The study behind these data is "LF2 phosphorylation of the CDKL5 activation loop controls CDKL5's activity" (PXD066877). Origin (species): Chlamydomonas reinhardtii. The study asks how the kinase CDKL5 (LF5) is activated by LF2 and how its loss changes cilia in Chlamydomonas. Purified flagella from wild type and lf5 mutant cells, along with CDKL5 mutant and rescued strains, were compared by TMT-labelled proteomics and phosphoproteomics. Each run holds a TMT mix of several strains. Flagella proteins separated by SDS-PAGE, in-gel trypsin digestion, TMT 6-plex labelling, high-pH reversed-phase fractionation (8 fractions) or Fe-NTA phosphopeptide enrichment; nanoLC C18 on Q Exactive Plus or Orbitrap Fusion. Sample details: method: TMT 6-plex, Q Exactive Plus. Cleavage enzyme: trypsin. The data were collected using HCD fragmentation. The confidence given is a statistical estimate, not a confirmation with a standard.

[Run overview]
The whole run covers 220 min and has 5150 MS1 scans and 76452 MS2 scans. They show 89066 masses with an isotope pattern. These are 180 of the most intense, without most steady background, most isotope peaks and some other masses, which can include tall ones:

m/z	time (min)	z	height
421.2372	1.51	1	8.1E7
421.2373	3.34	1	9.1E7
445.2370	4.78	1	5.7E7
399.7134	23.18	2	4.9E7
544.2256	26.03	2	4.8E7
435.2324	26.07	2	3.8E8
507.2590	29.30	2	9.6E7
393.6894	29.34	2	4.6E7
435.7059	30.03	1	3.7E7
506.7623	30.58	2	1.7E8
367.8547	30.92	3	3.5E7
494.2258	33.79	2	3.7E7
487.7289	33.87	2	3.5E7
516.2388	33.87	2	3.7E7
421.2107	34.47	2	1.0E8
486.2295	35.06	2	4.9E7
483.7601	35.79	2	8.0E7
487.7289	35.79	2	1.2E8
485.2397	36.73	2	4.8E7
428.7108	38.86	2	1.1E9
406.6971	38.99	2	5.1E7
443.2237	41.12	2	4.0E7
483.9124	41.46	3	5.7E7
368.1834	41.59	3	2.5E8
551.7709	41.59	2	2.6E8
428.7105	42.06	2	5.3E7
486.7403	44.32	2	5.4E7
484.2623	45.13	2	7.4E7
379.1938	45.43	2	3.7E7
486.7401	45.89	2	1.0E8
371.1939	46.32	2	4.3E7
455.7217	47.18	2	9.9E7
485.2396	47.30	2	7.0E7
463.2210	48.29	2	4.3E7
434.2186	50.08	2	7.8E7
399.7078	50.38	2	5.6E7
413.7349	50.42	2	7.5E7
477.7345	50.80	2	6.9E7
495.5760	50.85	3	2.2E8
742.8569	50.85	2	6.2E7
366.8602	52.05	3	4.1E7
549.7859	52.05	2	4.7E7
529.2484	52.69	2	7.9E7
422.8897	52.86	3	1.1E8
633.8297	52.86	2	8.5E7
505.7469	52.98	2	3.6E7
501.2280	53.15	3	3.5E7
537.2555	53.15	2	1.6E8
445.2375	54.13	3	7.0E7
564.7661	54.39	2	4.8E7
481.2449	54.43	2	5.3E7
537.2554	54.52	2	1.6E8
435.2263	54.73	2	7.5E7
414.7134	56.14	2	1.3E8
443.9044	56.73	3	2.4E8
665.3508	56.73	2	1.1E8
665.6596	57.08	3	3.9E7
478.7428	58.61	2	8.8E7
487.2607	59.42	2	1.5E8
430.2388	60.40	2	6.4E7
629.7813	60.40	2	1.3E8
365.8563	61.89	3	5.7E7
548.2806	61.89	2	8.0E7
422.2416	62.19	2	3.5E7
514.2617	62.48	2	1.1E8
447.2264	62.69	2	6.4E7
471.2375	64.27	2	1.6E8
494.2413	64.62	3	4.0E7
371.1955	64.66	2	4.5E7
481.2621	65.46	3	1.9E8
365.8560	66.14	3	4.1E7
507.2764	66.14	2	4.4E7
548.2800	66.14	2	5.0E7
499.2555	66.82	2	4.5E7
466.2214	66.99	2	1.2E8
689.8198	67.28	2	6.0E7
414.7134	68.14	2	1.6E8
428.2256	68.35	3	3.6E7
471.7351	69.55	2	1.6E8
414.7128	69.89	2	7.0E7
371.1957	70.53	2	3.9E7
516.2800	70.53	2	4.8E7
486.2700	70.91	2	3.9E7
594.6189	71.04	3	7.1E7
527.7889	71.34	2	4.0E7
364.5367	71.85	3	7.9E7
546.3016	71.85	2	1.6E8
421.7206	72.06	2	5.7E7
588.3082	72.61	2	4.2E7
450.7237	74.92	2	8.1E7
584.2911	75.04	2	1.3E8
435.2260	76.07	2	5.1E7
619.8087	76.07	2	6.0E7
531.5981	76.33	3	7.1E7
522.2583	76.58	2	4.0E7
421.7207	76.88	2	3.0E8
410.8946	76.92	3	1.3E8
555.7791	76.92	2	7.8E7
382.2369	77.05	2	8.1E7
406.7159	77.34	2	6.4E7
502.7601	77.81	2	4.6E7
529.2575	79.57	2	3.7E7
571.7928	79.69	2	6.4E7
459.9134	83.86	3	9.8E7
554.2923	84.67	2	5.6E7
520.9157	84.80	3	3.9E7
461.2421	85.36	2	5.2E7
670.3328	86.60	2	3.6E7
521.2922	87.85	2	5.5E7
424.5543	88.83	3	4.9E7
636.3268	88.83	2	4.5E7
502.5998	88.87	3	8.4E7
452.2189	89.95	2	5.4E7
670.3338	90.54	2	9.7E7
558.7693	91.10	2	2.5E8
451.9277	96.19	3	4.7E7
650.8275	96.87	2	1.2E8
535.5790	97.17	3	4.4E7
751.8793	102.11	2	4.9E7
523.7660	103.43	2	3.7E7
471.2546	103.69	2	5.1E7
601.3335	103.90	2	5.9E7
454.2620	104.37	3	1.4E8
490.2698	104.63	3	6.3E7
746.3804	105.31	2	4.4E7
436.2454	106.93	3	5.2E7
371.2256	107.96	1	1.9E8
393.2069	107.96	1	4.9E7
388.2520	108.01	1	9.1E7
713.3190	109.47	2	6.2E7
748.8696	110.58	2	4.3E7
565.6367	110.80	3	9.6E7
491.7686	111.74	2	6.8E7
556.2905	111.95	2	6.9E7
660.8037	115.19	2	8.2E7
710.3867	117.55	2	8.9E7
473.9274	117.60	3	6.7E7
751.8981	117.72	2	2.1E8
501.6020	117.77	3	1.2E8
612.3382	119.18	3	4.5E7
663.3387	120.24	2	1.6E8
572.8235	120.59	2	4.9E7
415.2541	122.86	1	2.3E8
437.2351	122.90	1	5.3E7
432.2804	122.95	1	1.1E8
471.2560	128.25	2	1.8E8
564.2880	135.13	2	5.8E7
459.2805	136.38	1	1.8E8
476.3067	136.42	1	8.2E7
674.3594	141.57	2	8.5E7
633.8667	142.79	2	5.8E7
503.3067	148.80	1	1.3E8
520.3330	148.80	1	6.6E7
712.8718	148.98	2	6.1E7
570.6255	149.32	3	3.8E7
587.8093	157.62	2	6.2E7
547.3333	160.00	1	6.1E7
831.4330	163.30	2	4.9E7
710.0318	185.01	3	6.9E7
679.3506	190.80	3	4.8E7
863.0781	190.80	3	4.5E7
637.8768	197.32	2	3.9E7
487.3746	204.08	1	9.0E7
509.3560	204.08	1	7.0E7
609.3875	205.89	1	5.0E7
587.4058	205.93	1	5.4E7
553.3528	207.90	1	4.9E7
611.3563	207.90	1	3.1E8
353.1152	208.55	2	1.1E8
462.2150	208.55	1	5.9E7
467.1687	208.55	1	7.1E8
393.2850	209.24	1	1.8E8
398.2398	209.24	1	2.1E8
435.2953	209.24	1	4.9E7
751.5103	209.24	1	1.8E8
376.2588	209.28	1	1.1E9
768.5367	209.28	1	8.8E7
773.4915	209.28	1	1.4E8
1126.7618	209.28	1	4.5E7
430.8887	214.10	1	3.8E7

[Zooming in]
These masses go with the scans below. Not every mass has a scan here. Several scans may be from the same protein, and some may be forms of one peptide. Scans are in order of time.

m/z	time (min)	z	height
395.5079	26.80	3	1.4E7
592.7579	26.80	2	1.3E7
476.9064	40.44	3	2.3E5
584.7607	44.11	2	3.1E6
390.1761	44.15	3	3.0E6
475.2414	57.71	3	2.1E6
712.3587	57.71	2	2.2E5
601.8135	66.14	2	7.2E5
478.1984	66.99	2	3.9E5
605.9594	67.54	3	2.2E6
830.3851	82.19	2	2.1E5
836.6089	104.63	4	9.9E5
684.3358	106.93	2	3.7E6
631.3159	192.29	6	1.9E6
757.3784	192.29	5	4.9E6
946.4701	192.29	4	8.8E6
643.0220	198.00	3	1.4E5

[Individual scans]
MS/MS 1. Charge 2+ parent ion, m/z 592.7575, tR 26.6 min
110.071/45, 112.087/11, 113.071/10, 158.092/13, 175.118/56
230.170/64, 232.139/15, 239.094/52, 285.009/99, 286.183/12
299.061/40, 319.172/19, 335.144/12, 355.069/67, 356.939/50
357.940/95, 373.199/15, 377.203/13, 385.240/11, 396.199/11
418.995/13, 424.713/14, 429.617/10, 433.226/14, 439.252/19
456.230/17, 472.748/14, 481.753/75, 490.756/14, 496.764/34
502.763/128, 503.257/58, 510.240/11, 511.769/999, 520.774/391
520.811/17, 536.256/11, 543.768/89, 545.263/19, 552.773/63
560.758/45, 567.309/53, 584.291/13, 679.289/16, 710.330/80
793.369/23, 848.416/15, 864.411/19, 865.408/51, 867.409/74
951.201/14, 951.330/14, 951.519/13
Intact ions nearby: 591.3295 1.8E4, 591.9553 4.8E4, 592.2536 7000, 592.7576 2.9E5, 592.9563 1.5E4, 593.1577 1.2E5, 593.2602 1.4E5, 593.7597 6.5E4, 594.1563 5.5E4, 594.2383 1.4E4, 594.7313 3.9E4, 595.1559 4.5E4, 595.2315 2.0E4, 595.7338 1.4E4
Sequences that fit: {"[+229.1629]-M[+15.9949]GS[+79.9663]QHSGR": "high"}
Explained peaks:
543.77	parent-H3PO4(2+)
710.33	y7-H3PO4
230.17	tag ion
175.12	y1
560.76	parent-CH4SO(2+)
110.07	imm(H)
319.17	y3
456.23	y4
232.14	y2
584.29	y5
158.09	y1-NH3
377.20	b1
112.09	imm(R-NH3)

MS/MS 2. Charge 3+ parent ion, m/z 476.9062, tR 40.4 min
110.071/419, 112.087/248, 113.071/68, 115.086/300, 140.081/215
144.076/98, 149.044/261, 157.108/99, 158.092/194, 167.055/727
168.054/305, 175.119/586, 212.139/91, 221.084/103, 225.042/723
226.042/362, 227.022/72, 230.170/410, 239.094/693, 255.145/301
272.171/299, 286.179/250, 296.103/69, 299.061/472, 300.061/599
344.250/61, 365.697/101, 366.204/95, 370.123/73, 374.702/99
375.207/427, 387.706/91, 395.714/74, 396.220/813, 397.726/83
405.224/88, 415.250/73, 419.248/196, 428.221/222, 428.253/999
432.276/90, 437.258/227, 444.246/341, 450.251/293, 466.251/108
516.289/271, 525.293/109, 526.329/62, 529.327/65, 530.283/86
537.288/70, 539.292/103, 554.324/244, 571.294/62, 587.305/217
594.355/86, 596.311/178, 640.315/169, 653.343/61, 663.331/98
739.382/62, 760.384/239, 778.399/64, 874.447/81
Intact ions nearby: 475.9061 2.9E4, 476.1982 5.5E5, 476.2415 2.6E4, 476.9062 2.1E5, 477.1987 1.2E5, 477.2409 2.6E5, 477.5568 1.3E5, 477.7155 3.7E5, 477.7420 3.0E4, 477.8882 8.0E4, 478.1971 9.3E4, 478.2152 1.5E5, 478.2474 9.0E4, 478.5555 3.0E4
Sequences that fit: {"[+229.1629]-AGGRPGS[+79.9663]AGHPR": "high"}
Explained peaks:
175.12	y1
110.07	imm(H)
230.17	tag ion
444.25	parent-H3PO4(3+)
255.15	y2-NH3
272.17	y2
286.18	b4(2+)
112.09	imm(R-NH3)
554.32	b4-NH3
760.38	y8-H3PO4
158.09	y1-NH3
466.25	y4
157.11	y1-H2O
663.33	y7-H3PO4
530.28	b10-H3PO4(2+)
397.73	b7-H3PO4(2+)
415.25	b3
537.29	y5

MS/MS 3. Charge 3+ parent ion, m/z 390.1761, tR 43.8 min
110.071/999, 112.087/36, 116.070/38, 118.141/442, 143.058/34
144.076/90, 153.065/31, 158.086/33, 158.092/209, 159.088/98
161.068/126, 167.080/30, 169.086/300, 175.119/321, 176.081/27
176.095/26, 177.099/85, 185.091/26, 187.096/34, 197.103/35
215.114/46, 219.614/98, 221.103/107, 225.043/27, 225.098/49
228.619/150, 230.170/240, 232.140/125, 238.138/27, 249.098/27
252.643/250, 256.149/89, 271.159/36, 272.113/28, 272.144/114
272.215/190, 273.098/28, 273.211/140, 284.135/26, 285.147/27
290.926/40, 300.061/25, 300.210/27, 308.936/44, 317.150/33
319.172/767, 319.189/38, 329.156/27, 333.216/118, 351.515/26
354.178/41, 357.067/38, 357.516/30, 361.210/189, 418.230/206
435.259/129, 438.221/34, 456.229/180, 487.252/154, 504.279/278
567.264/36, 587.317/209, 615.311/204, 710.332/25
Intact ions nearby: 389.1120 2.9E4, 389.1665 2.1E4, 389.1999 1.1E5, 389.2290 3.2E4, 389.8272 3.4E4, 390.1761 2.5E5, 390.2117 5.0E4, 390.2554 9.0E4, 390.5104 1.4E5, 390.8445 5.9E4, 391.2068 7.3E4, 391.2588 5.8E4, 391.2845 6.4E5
Relative to scan 1, the neutral mass is about 15.99 Da lighter. Shared peaks include scan 1's y1, y2, y3 and y4. Shifted by that mass: that scan's b1 to 361.21.
Sequences that fit: {"[+229.1629]-MGS[+79.9663]QHSGR": "very high"}
Explained peaks:
110.07	imm(H)
319.17	y3
175.12	y1
230.17	tag ion
158.09	y1-NH3
418.23	b2
615.31	b4-H3PO4
361.21	b1
456.23	y4
487.25	b3-H3PO4
228.62	y4(2+)
232.14	y2
333.22	a1
219.61	y4-H2O(2+)
225.10	int(HS)
215.11	y2-NH3
567.26	y5-NH3
112.09	imm(R-NH3)
197.10	int(HS-CO)
438.22	y4-H2O
357.52	parent-H3PO4(3+)
284.14	y5-NH3(2+)
710.33	y7-H3PO4

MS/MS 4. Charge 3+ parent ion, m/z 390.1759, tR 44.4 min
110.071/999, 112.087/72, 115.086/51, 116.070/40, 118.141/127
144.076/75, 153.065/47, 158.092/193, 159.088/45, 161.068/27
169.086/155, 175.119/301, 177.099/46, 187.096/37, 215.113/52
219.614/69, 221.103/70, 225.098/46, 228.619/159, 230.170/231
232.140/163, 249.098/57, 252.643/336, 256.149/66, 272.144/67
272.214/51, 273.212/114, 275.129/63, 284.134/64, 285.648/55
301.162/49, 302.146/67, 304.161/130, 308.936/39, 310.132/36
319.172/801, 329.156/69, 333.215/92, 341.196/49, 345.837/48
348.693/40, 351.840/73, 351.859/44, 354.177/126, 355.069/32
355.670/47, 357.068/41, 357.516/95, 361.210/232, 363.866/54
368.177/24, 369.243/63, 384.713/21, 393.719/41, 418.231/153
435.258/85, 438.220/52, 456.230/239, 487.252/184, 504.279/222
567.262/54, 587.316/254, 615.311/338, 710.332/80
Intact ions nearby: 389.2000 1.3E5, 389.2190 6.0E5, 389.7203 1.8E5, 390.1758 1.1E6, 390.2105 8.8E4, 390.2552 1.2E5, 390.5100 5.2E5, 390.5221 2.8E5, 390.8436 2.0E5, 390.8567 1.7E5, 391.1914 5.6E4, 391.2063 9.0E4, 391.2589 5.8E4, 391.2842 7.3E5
The same precursor as scan 3. The peaks in common include scan 3's b1, b2, y1, y2, y3, y4 and y4(2+).
Sequences that fit: {"[+229.1629]-MGS[+79.9663]QHSGR": "very high"}
Explained peaks:
110.07	imm(H)
319.17	y3
615.31	b4-H3PO4
175.12	y1
456.23	y4
361.21	b1
230.17	tag ion
158.09	y1-NH3
487.25	b3-H3PO4
232.14	y2
228.62	y4(2+)
418.23	b2
357.52	parent-H3PO4(3+)
333.22	a1
710.33	y7-H3PO4
112.09	imm(R-NH3)
219.61	y4-H2O(2+)
302.15	y3-NH3
284.13	y5-NH3(2+)
567.26	y5-NH3
215.11	y2-NH3
438.22	y4-H2O
301.16	y3-H2O
355.67	y7-H3PO4(2+)
225.10	int(HS)

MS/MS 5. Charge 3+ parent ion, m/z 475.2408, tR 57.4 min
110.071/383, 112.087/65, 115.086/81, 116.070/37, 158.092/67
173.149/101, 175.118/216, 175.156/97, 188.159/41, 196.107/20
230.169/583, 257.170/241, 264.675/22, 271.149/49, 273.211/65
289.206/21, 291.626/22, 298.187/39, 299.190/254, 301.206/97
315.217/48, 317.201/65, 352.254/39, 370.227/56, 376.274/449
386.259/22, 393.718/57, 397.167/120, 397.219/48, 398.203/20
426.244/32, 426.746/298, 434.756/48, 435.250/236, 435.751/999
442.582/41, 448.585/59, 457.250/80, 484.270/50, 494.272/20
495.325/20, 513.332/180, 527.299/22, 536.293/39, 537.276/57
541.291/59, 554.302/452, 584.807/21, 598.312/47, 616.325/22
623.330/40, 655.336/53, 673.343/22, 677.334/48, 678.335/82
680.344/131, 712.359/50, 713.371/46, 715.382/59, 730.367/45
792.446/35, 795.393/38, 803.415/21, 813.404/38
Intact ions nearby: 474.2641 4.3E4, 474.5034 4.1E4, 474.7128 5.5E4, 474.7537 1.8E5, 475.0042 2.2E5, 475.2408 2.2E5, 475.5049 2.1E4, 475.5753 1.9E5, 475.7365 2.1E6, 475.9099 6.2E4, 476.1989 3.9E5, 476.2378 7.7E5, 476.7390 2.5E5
Sequences that fit: {"[+229.1629]-AS[+79.9663]GGGGGGTHK[+229.1629]": "very high"}
Explained peaks:
230.17	tag ion
376.27	y1
110.07	imm(H)
257.17	y2(2+)
513.33	y2
301.21	b1
273.21	a1
541.29	b5-H3PO4
370.23	b2-H3PO4
655.34	b7-H3PO4
712.36	b8-H3PO4
484.27	b4-H3PO4
598.31	b6-H3PO4
442.58	parent-H3PO4(3+)
813.40	b9-H3PO4
495.33	y2-H2O

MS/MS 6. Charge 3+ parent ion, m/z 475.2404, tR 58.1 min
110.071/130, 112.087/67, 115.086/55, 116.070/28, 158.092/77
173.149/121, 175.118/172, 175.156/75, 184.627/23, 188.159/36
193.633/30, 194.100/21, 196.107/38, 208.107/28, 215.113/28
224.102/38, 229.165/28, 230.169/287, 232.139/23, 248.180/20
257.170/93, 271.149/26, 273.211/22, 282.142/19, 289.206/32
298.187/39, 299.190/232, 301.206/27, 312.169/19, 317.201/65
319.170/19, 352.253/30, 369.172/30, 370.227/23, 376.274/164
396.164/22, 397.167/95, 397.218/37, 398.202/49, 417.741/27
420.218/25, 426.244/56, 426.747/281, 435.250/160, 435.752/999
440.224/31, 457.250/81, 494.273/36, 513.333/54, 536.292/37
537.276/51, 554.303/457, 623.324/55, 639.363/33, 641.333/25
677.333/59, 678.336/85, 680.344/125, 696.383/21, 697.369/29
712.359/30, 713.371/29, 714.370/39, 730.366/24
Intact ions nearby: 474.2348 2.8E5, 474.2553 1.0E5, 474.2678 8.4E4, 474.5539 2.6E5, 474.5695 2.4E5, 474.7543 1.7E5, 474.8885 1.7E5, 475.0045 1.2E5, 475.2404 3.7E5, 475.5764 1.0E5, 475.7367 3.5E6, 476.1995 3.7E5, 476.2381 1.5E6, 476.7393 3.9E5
The same precursor as scan 5. Shared peaks include scan 5's b1, y1, y2 and y2(2+).
Sequences that fit: {"[+229.1629]-AS[+79.9663]GGGGGGTHK[+229.1629]": "low", "[+229.1629]-ASGGGGGGT[+79.9663]HK[+229.1629]": "very low"}
These differ only in where the modification sits.
Explained peaks, taking the likeliest candidate:
230.17	tag ion
376.27	y1
110.07	imm(H)
257.17	y2(2+)
513.33	y2
712.36	b8-H3PO4
301.21	b1
370.23	b2-H3PO4
273.21	a1

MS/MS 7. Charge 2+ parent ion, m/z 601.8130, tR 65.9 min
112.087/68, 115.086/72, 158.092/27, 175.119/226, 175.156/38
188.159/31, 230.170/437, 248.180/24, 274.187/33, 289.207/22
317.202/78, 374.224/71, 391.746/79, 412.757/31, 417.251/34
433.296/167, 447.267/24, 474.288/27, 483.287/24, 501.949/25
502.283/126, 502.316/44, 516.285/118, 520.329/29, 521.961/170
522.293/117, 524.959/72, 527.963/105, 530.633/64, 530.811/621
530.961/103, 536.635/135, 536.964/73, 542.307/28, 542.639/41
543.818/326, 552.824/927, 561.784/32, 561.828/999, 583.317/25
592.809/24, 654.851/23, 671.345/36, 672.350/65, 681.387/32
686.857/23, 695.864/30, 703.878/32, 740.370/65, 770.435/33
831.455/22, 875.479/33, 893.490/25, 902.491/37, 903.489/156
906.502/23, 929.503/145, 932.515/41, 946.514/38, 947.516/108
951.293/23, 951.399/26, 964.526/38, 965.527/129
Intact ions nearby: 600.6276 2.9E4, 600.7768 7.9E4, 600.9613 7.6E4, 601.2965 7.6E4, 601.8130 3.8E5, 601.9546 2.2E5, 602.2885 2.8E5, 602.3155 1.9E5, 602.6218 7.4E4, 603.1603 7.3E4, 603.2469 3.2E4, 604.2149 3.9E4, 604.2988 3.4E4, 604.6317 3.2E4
Sequences that fit: {"[+229.1629]-SGQT[+79.9663]SGK[+229.1629]": "very low", "[+229.1629]-SGQTS[+79.9663]GK[+229.1629]": "very low"}
These differ only in where the modification sits.
Explained peaks, taking the likeliest candidate:
552.82	parent-H3PO4(2+)
230.17	tag ion
433.30	y2
502.28	b3
317.20	b1
374.22	b2
672.35	b5-H3PO4
502.32	y3-H2O
520.33	y3
474.29	a3
592.81	parent-H2O(2+)
289.21	a1

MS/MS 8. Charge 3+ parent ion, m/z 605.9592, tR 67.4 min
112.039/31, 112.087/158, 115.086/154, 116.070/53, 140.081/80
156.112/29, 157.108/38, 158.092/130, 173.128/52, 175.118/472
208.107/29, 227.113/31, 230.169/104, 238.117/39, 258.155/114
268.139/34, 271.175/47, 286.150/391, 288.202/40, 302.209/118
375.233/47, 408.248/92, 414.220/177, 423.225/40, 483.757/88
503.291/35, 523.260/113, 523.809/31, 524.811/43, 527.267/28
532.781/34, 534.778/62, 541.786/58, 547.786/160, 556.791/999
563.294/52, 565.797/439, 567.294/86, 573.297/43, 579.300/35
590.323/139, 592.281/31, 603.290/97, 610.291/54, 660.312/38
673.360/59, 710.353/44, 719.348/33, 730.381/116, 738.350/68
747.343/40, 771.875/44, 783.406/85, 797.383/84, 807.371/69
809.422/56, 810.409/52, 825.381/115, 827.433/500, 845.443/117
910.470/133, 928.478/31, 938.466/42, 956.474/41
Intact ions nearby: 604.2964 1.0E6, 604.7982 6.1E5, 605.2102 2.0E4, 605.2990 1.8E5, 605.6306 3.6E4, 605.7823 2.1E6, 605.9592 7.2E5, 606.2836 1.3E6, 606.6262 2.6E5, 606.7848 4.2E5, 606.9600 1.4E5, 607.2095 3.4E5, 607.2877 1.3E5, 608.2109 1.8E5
Sequences that fit: {"[+229.1629]-SGGGDGSSS[+79.9663]PDAK[+229.1629]R": "moderate", "[+229.1629]-SGGGDGSS[+79.9663]SPDAK[+229.1629]R": "very low"}
These differ only in where the modification sits.
Explained peaks, taking the likeliest candidate:
175.12	y1
112.09	imm(R-NH3)
158.09	y1-NH3
302.21	y3(2+)
230.17	tag ion
603.29	b5
408.25	y5(2+)
573.30	parent-H3PO4(3+)
747.34	b7
660.31	b6
157.11	y1-H2O
719.35	a7

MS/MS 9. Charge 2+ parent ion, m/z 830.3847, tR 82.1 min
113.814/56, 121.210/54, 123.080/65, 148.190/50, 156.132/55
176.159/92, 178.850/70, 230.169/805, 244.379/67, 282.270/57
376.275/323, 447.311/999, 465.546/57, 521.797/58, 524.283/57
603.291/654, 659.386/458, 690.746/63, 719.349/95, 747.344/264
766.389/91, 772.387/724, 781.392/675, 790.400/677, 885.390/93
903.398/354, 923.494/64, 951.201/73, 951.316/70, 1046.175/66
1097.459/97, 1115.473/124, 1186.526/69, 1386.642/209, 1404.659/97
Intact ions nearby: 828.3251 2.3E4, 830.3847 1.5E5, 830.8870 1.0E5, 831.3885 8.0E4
Sequences that fit: {"[+229.1629]-SGGGDGSSS[+79.9663]PDAK[+229.1629]": "moderate", "[+229.1629]-SGGGDGSS[+79.9663]SPDAK[+229.1629]": "very low"}
These differ only in where the modification sits.
Explained peaks, taking the likeliest candidate:
447.31	y2
230.17	tag ion
781.39	parent-H3PO4(2+)
603.29	b5
659.39	y4
903.40	b9-H3PO4
376.28	y1
747.34	b7
1115.47	b11-H3PO4
719.35	a7

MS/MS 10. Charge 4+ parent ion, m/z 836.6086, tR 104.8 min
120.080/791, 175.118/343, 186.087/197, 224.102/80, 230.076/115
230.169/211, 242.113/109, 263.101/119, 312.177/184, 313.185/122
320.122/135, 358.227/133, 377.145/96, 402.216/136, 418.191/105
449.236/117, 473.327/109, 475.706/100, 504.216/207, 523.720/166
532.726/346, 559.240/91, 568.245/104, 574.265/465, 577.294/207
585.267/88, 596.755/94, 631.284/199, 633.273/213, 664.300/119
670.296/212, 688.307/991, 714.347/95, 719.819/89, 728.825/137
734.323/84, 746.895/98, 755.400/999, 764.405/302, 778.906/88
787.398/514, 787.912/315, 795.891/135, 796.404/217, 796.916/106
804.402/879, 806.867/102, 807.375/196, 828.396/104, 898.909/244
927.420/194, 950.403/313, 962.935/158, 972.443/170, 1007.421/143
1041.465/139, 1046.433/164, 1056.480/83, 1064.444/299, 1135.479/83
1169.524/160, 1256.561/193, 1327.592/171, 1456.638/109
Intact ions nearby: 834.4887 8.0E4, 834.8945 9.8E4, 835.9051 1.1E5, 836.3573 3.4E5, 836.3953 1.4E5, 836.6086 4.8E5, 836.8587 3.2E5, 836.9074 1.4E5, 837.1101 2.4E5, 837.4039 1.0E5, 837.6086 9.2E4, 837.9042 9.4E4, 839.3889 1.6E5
Sequences that fit: {"[+229.1629]-GDGDGGFDGGAGGAAGPSGVEASGAS[+79.9663]GSGGHGAHHR selected as M+1": "high", "[+229.1629]-GDGDGGFDGGAGGAAGPSGVEASGASGS[+79.9663]GGHGAHHR selected as M+1": "very low"}
These differ only in where the modification sits.
Explained peaks, taking the likeliest candidate:
688.31	b6
120.08	imm(F)
574.27	b4
175.12	y1
950.40	b8
1064.44	b10
898.91	y20-H3PO4(2+)
670.30	b6-H2O
230.17	tag ion
577.29	y5
631.28	b5
186.09	int(GGA)
807.38	y18-H3PO4(2+) M+1
927.42	y21-H3PO4(2+)
1256.56	y14-H3PO4
312.18	y2
1327.59	y15-H3PO4
972.44	y10
1046.43	b10-H2O
1169.52	y13-H3PO4
962.94	y22-H3PO4(2+)
1007.42	b9
1041.47	y11-H3PO4
728.83	y16-H3PO4(2+)
402.22	b2
320.12	int(GFD)
263.10	int(FD)
664.30	y15-H3PO4(2+)
449.24	y3
230.08	int(GDG)
1456.64	y16-H3PO4
242.11	int(GPS)
828.40	y8
806.87	y18-H3PO4(2+)
377.15	int(DGGF)
714.35	y6
585.27	y13-H3PO4(2+)
1135.48	b11
224.10	int(GPS-H2O)

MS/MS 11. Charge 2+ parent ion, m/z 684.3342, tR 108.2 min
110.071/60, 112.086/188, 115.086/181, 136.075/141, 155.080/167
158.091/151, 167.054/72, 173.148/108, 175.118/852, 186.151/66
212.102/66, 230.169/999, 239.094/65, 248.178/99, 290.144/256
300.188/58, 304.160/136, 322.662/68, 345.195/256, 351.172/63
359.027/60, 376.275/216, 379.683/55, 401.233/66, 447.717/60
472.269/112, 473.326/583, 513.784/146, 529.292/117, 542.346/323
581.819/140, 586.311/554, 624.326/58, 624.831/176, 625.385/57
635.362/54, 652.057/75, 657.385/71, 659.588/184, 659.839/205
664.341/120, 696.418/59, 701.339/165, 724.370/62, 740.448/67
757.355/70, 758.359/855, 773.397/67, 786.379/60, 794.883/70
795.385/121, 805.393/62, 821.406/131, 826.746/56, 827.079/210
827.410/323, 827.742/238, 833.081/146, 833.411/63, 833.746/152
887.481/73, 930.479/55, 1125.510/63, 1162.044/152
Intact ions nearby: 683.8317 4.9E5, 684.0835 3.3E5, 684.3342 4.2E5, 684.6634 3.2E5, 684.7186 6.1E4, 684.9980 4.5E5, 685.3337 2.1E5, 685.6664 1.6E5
Sequences that fit: {"[+229.1629]-GGGAGGS[+79.9663]GGIAAAR": "moderate"}
Explained peaks:
230.17	tag ion
175.12	y1
586.31	b6
112.09	imm(R-NH3)
158.09	y1-NH3
529.29	b5
472.27	b4
401.23	b3

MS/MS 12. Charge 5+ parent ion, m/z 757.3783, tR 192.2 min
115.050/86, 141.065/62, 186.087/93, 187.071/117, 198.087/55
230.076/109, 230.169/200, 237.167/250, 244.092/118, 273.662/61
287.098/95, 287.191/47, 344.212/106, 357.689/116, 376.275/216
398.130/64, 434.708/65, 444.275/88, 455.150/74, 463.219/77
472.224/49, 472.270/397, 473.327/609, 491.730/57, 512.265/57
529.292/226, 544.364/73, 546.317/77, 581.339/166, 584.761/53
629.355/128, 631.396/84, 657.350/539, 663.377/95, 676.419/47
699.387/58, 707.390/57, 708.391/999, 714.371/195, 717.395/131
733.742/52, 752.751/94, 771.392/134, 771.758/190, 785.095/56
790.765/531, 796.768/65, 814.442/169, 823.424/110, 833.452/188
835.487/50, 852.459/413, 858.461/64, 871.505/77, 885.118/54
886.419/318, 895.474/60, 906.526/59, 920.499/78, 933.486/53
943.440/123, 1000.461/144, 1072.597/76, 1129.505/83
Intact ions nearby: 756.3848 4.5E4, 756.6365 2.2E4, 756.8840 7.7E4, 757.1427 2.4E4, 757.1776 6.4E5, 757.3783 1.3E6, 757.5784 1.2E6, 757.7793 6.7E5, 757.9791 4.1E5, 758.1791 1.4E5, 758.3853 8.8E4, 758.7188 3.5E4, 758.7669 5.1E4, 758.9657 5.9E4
Sequences that fit: {"[+229.1629]-GGQGQGGDGGEGGAGGGGATLDIFRPRPS[+79.9663]AGFSAPK[+229.1629] selected as M+1": "very high"}
Explained peaks:
473.33	y2
657.35	b5
472.27	b3
886.42	b8
237.17	y2(2+)
529.29	b4
376.28	y1
230.17	tag ion
714.37	b6
1000.46	b10
771.39	b7
629.36	a5
943.44	b9
244.09	int(GGE)
187.07	int(GE)
823.42	y22(3+)
230.08	int(GGD)
344.21	b2
287.10	int(GGDG)
663.38	y11-H3PO4(2+)
186.09	int(GQ)
444.28	a3
115.05	int(GG)
631.40	y4
1129.51	b11
920.50	y14(2+)
871.51	y14-H3PO4(2+)
1072.60	y9-H3PO4
544.36	y3
906.53	y7
512.27	b4-NH3
885.12	y25(3+)
835.49	y6
287.19	b1

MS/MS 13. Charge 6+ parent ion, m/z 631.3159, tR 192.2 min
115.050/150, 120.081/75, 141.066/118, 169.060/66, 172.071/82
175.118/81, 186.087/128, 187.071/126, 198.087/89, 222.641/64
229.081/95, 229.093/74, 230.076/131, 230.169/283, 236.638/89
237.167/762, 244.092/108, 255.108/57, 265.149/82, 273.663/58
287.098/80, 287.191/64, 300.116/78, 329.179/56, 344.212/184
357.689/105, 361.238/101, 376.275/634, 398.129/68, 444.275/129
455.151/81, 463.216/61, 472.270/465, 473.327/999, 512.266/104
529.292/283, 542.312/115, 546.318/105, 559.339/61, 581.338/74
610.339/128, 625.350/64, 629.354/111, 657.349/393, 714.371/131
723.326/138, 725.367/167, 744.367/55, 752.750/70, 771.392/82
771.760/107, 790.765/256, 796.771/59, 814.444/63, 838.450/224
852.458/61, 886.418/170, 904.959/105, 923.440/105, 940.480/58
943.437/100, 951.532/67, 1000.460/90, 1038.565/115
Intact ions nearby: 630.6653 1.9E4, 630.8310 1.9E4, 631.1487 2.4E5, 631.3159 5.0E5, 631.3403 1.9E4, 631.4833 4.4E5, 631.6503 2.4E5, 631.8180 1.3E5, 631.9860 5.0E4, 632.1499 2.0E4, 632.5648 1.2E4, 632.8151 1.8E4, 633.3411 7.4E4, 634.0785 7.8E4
Sequences that fit: {"[+229.1629]-GGQGQGGDGGEGGAGGGGATLDIFRPRPSAGFS[+79.9663]APK[+229.1629] selected as M+1": "low", "[+229.1629]-GGQGQGGDGGEGGAGGGGATLDIFRPRPS[+79.9663]AGFSAPK[+229.1629] selected as M+1": "very low", "[+229.1629]-GGQGQGGDGGEGGAGGGGAT[+79.9663]LDIFRPRPSAGFSAPK[+229.1629] selected as M+1": "very low"}
These differ only in where the modification sits.
Explained peaks, taking the likeliest candidate:
473.33	y2
237.17	y2(2+)
376.28	y1
472.27	b3
657.35	b5
230.17	tag ion
529.29	b4
344.21	b2
886.42	b8
115.05	int(GG)
714.37	b6
230.08	int(GGD)
444.28	a3
186.09	int(GQ)
187.07	int(GE)
629.35	a5
244.09	int(GGE)
512.27	b4-NH3
943.44	b9
1000.46	b10
172.07	int(GGG)
771.39	b7
287.10	int(GGDG)
120.08	imm(F)
229.09	int(GGGG)
169.06	int(GE-H2O)
287.19	b1

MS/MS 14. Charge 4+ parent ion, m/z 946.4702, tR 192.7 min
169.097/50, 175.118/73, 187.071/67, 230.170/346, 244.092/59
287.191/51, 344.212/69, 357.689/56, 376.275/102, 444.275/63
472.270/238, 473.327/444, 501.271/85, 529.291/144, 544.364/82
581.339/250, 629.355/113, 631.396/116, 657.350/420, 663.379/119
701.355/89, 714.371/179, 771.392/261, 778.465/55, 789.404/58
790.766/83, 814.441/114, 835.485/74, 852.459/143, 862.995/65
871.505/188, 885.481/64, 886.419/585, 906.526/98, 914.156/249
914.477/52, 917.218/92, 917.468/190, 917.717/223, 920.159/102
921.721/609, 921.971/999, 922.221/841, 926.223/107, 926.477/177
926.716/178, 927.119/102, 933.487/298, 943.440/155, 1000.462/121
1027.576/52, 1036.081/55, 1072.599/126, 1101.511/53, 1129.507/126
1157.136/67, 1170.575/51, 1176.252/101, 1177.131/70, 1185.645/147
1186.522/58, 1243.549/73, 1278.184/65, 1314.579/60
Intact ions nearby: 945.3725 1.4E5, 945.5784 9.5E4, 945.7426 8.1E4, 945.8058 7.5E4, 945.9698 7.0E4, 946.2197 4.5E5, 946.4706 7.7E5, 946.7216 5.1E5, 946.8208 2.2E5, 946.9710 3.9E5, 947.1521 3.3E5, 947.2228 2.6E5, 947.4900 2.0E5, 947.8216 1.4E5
Sequences that fit: {"[+229.1629]-GGQGQGGDGGEGGAGGGGATLDIFRPRPS[+79.9663]AGFSAPK[+229.1629] selected as M+1": "very high"}
Explained peaks:
921.97	parent-H3PO4(4+) M+1
922.22	parent-H3PO4(4+) M+2
921.72	parent-H3PO4(4+)
886.42	b8
473.33	y2
657.35	b5
230.17	tag ion
771.39	b7
472.27	b3
871.51	y14-H3PO4(2+)
714.37	b6
943.44	b9
1185.65	y22-H3PO4(2+)
529.29	b4
1129.51	b11
1072.60	y9-H3PO4
1000.46	b10
663.38	y11-H3PO4(2+)
631.40	y4
629.36	a5
376.28	y1
906.53	y7
544.36	y3
835.49	y6
1243.55	b13
344.21	b2
1157.14	y21-H3PO4(2+)
187.07	int(GE)
1278.18	y25-H3PO4(2+)
444.28	a3
1314.58	b14
244.09	int(GGE)
1186.52	b12
778.47	y5
1036.08	y17-H3PO4(2+)
1101.51	a11
1170.58	y9
287.19	b1
169.10	int(AP)

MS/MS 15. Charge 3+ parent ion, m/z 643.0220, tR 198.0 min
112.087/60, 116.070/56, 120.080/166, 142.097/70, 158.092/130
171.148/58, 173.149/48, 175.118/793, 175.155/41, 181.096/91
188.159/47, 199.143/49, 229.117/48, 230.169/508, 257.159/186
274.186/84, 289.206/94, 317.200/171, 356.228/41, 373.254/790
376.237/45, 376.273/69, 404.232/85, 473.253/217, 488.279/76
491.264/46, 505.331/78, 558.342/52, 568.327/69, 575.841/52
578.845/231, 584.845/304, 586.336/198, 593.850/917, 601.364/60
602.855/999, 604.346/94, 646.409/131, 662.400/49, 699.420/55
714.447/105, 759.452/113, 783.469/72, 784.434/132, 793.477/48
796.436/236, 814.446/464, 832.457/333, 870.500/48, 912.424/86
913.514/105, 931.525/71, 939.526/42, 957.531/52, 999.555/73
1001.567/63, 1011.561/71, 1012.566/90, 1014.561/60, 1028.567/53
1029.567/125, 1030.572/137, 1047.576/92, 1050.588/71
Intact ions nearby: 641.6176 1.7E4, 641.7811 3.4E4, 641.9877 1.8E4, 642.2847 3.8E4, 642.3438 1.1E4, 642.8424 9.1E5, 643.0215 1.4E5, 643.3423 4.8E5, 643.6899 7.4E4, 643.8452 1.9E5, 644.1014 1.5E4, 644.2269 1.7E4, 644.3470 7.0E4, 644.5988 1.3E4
Sequences that fit: {"[+42.0106]-VFK[+229.1629]FPT[+79.9663]PPGTQK[+229.1629]": "moderate"}
Explained peaks:
230.17	tag ion
120.08	imm(F)
646.41	b3
759.45	y5
376.27	y1
662.40	y4
793.48	b4

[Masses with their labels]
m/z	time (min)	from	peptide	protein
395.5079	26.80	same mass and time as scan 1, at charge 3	[+229.1629]-M[+15.9949]GS[+79.9663]QHSGR	Flagellar associated protein (A0A2K3D574)
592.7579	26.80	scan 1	[+229.1629]-M[+15.9949]GS[+79.9663]QHSGR	Flagellar associated protein (A0A2K3D574)
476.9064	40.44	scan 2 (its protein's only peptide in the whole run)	[+229.1629]-AGGRPGS[+79.9663]AGHPR	SAM domain-containing protein (A0A2K3DXC3) (rests on one peptide)
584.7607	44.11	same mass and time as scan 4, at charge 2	[+229.1629]-MGS[+79.9663]QHSGR	Flagellar associated protein (A0A2K3D574)
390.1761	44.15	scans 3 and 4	[+229.1629]-MGS[+79.9663]QHSGR	Flagellar associated protein (A0A2K3D574)
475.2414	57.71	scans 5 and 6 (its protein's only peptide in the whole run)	[+229.1629]-AS[+79.9663]GGGGGGTHK[+229.1629]	Uridine kinase (A0A2K3CZU9) (rests on one peptide)
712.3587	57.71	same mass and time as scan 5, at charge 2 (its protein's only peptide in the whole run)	[+229.1629]-AS[+79.9663]GGGGGGTHK[+229.1629]	Uridine kinase (A0A2K3CZU9) (rests on one peptide)
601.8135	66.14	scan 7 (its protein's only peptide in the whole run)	[+229.1629]-SGQT[+79.9663]SGK[+229.1629] (only a guess)	CUB domain-containing protein (A0A2K3E1H0), if the peptide is right (rests on one peptide)
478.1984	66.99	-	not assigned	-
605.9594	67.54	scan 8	[+229.1629]-SGGGDGSSS[+79.9663]PDAK[+229.1629]R (site uncertain)	tRNA ligase phosphodiesterase domain-containing protein (A0A2K3DLH3)
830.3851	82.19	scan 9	[+229.1629]-SGGGDGSSS[+79.9663]PDAK[+229.1629] (site uncertain)	tRNA ligase phosphodiesterase domain-containing protein (A0A2K3DLH3)
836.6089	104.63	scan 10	[+229.1629]-GDGDGGFDGGAGGAAGPSGVEASGAS[+79.9663]GSGGHGAHHR selected as M+1 (site uncertain)	Flagellar associated protein (A0A2K3D574)
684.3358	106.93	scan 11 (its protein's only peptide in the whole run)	[+229.1629]-GGGAGGS[+79.9663]GGIAAAR (uncertain)	Rad4 beta-hairpin domain-containing protein (A0A2K3D5Q5), if the peptide is right (rests on one peptide)
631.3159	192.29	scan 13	[+229.1629]-GGQGQGGDGGEGGAGGGGATLDIFRPRPSAGFS[+79.9663]APK[+229.1629] selected as M+1 (site uncertain)	Flagellar associated protein (A0A2K3D574)
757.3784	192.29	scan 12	[+229.1629]-GGQGQGGDGGEGGAGGGGATLDIFRPRPS[+79.9663]AGFSAPK[+229.1629] selected as M+1	Flagellar associated protein (A0A2K3D574)
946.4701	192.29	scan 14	[+229.1629]-GGQGQGGDGGEGGAGGGGATLDIFRPRPS[+79.9663]AGFSAPK[+229.1629] selected as M+1	Flagellar associated protein (A0A2K3D574)
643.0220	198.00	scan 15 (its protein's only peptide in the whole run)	[+42.0106]-VFK[+229.1629]FPT[+79.9663]PPGTQK[+229.1629] (uncertain)	Lhcb4, if the peptide is right (rests on one peptide)

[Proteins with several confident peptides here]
- Scans 1, 3, 4, 10, 12, 13 and 14: 3 peptides of Flagellar associated protein (CHLRE_12g536600v5, A0A2K3D574). These scans cover residues 1550-1557, 1743-1778 and 2437-2472 of its 2520 residues.
- Scans 8 and 9: 2 peptides of tRNA ligase phosphodiesterase domain-containing protein (CHLRE_07g352800v5, A0A2K3DLH3). These scans cover residues 794-807 of its 1396 residues.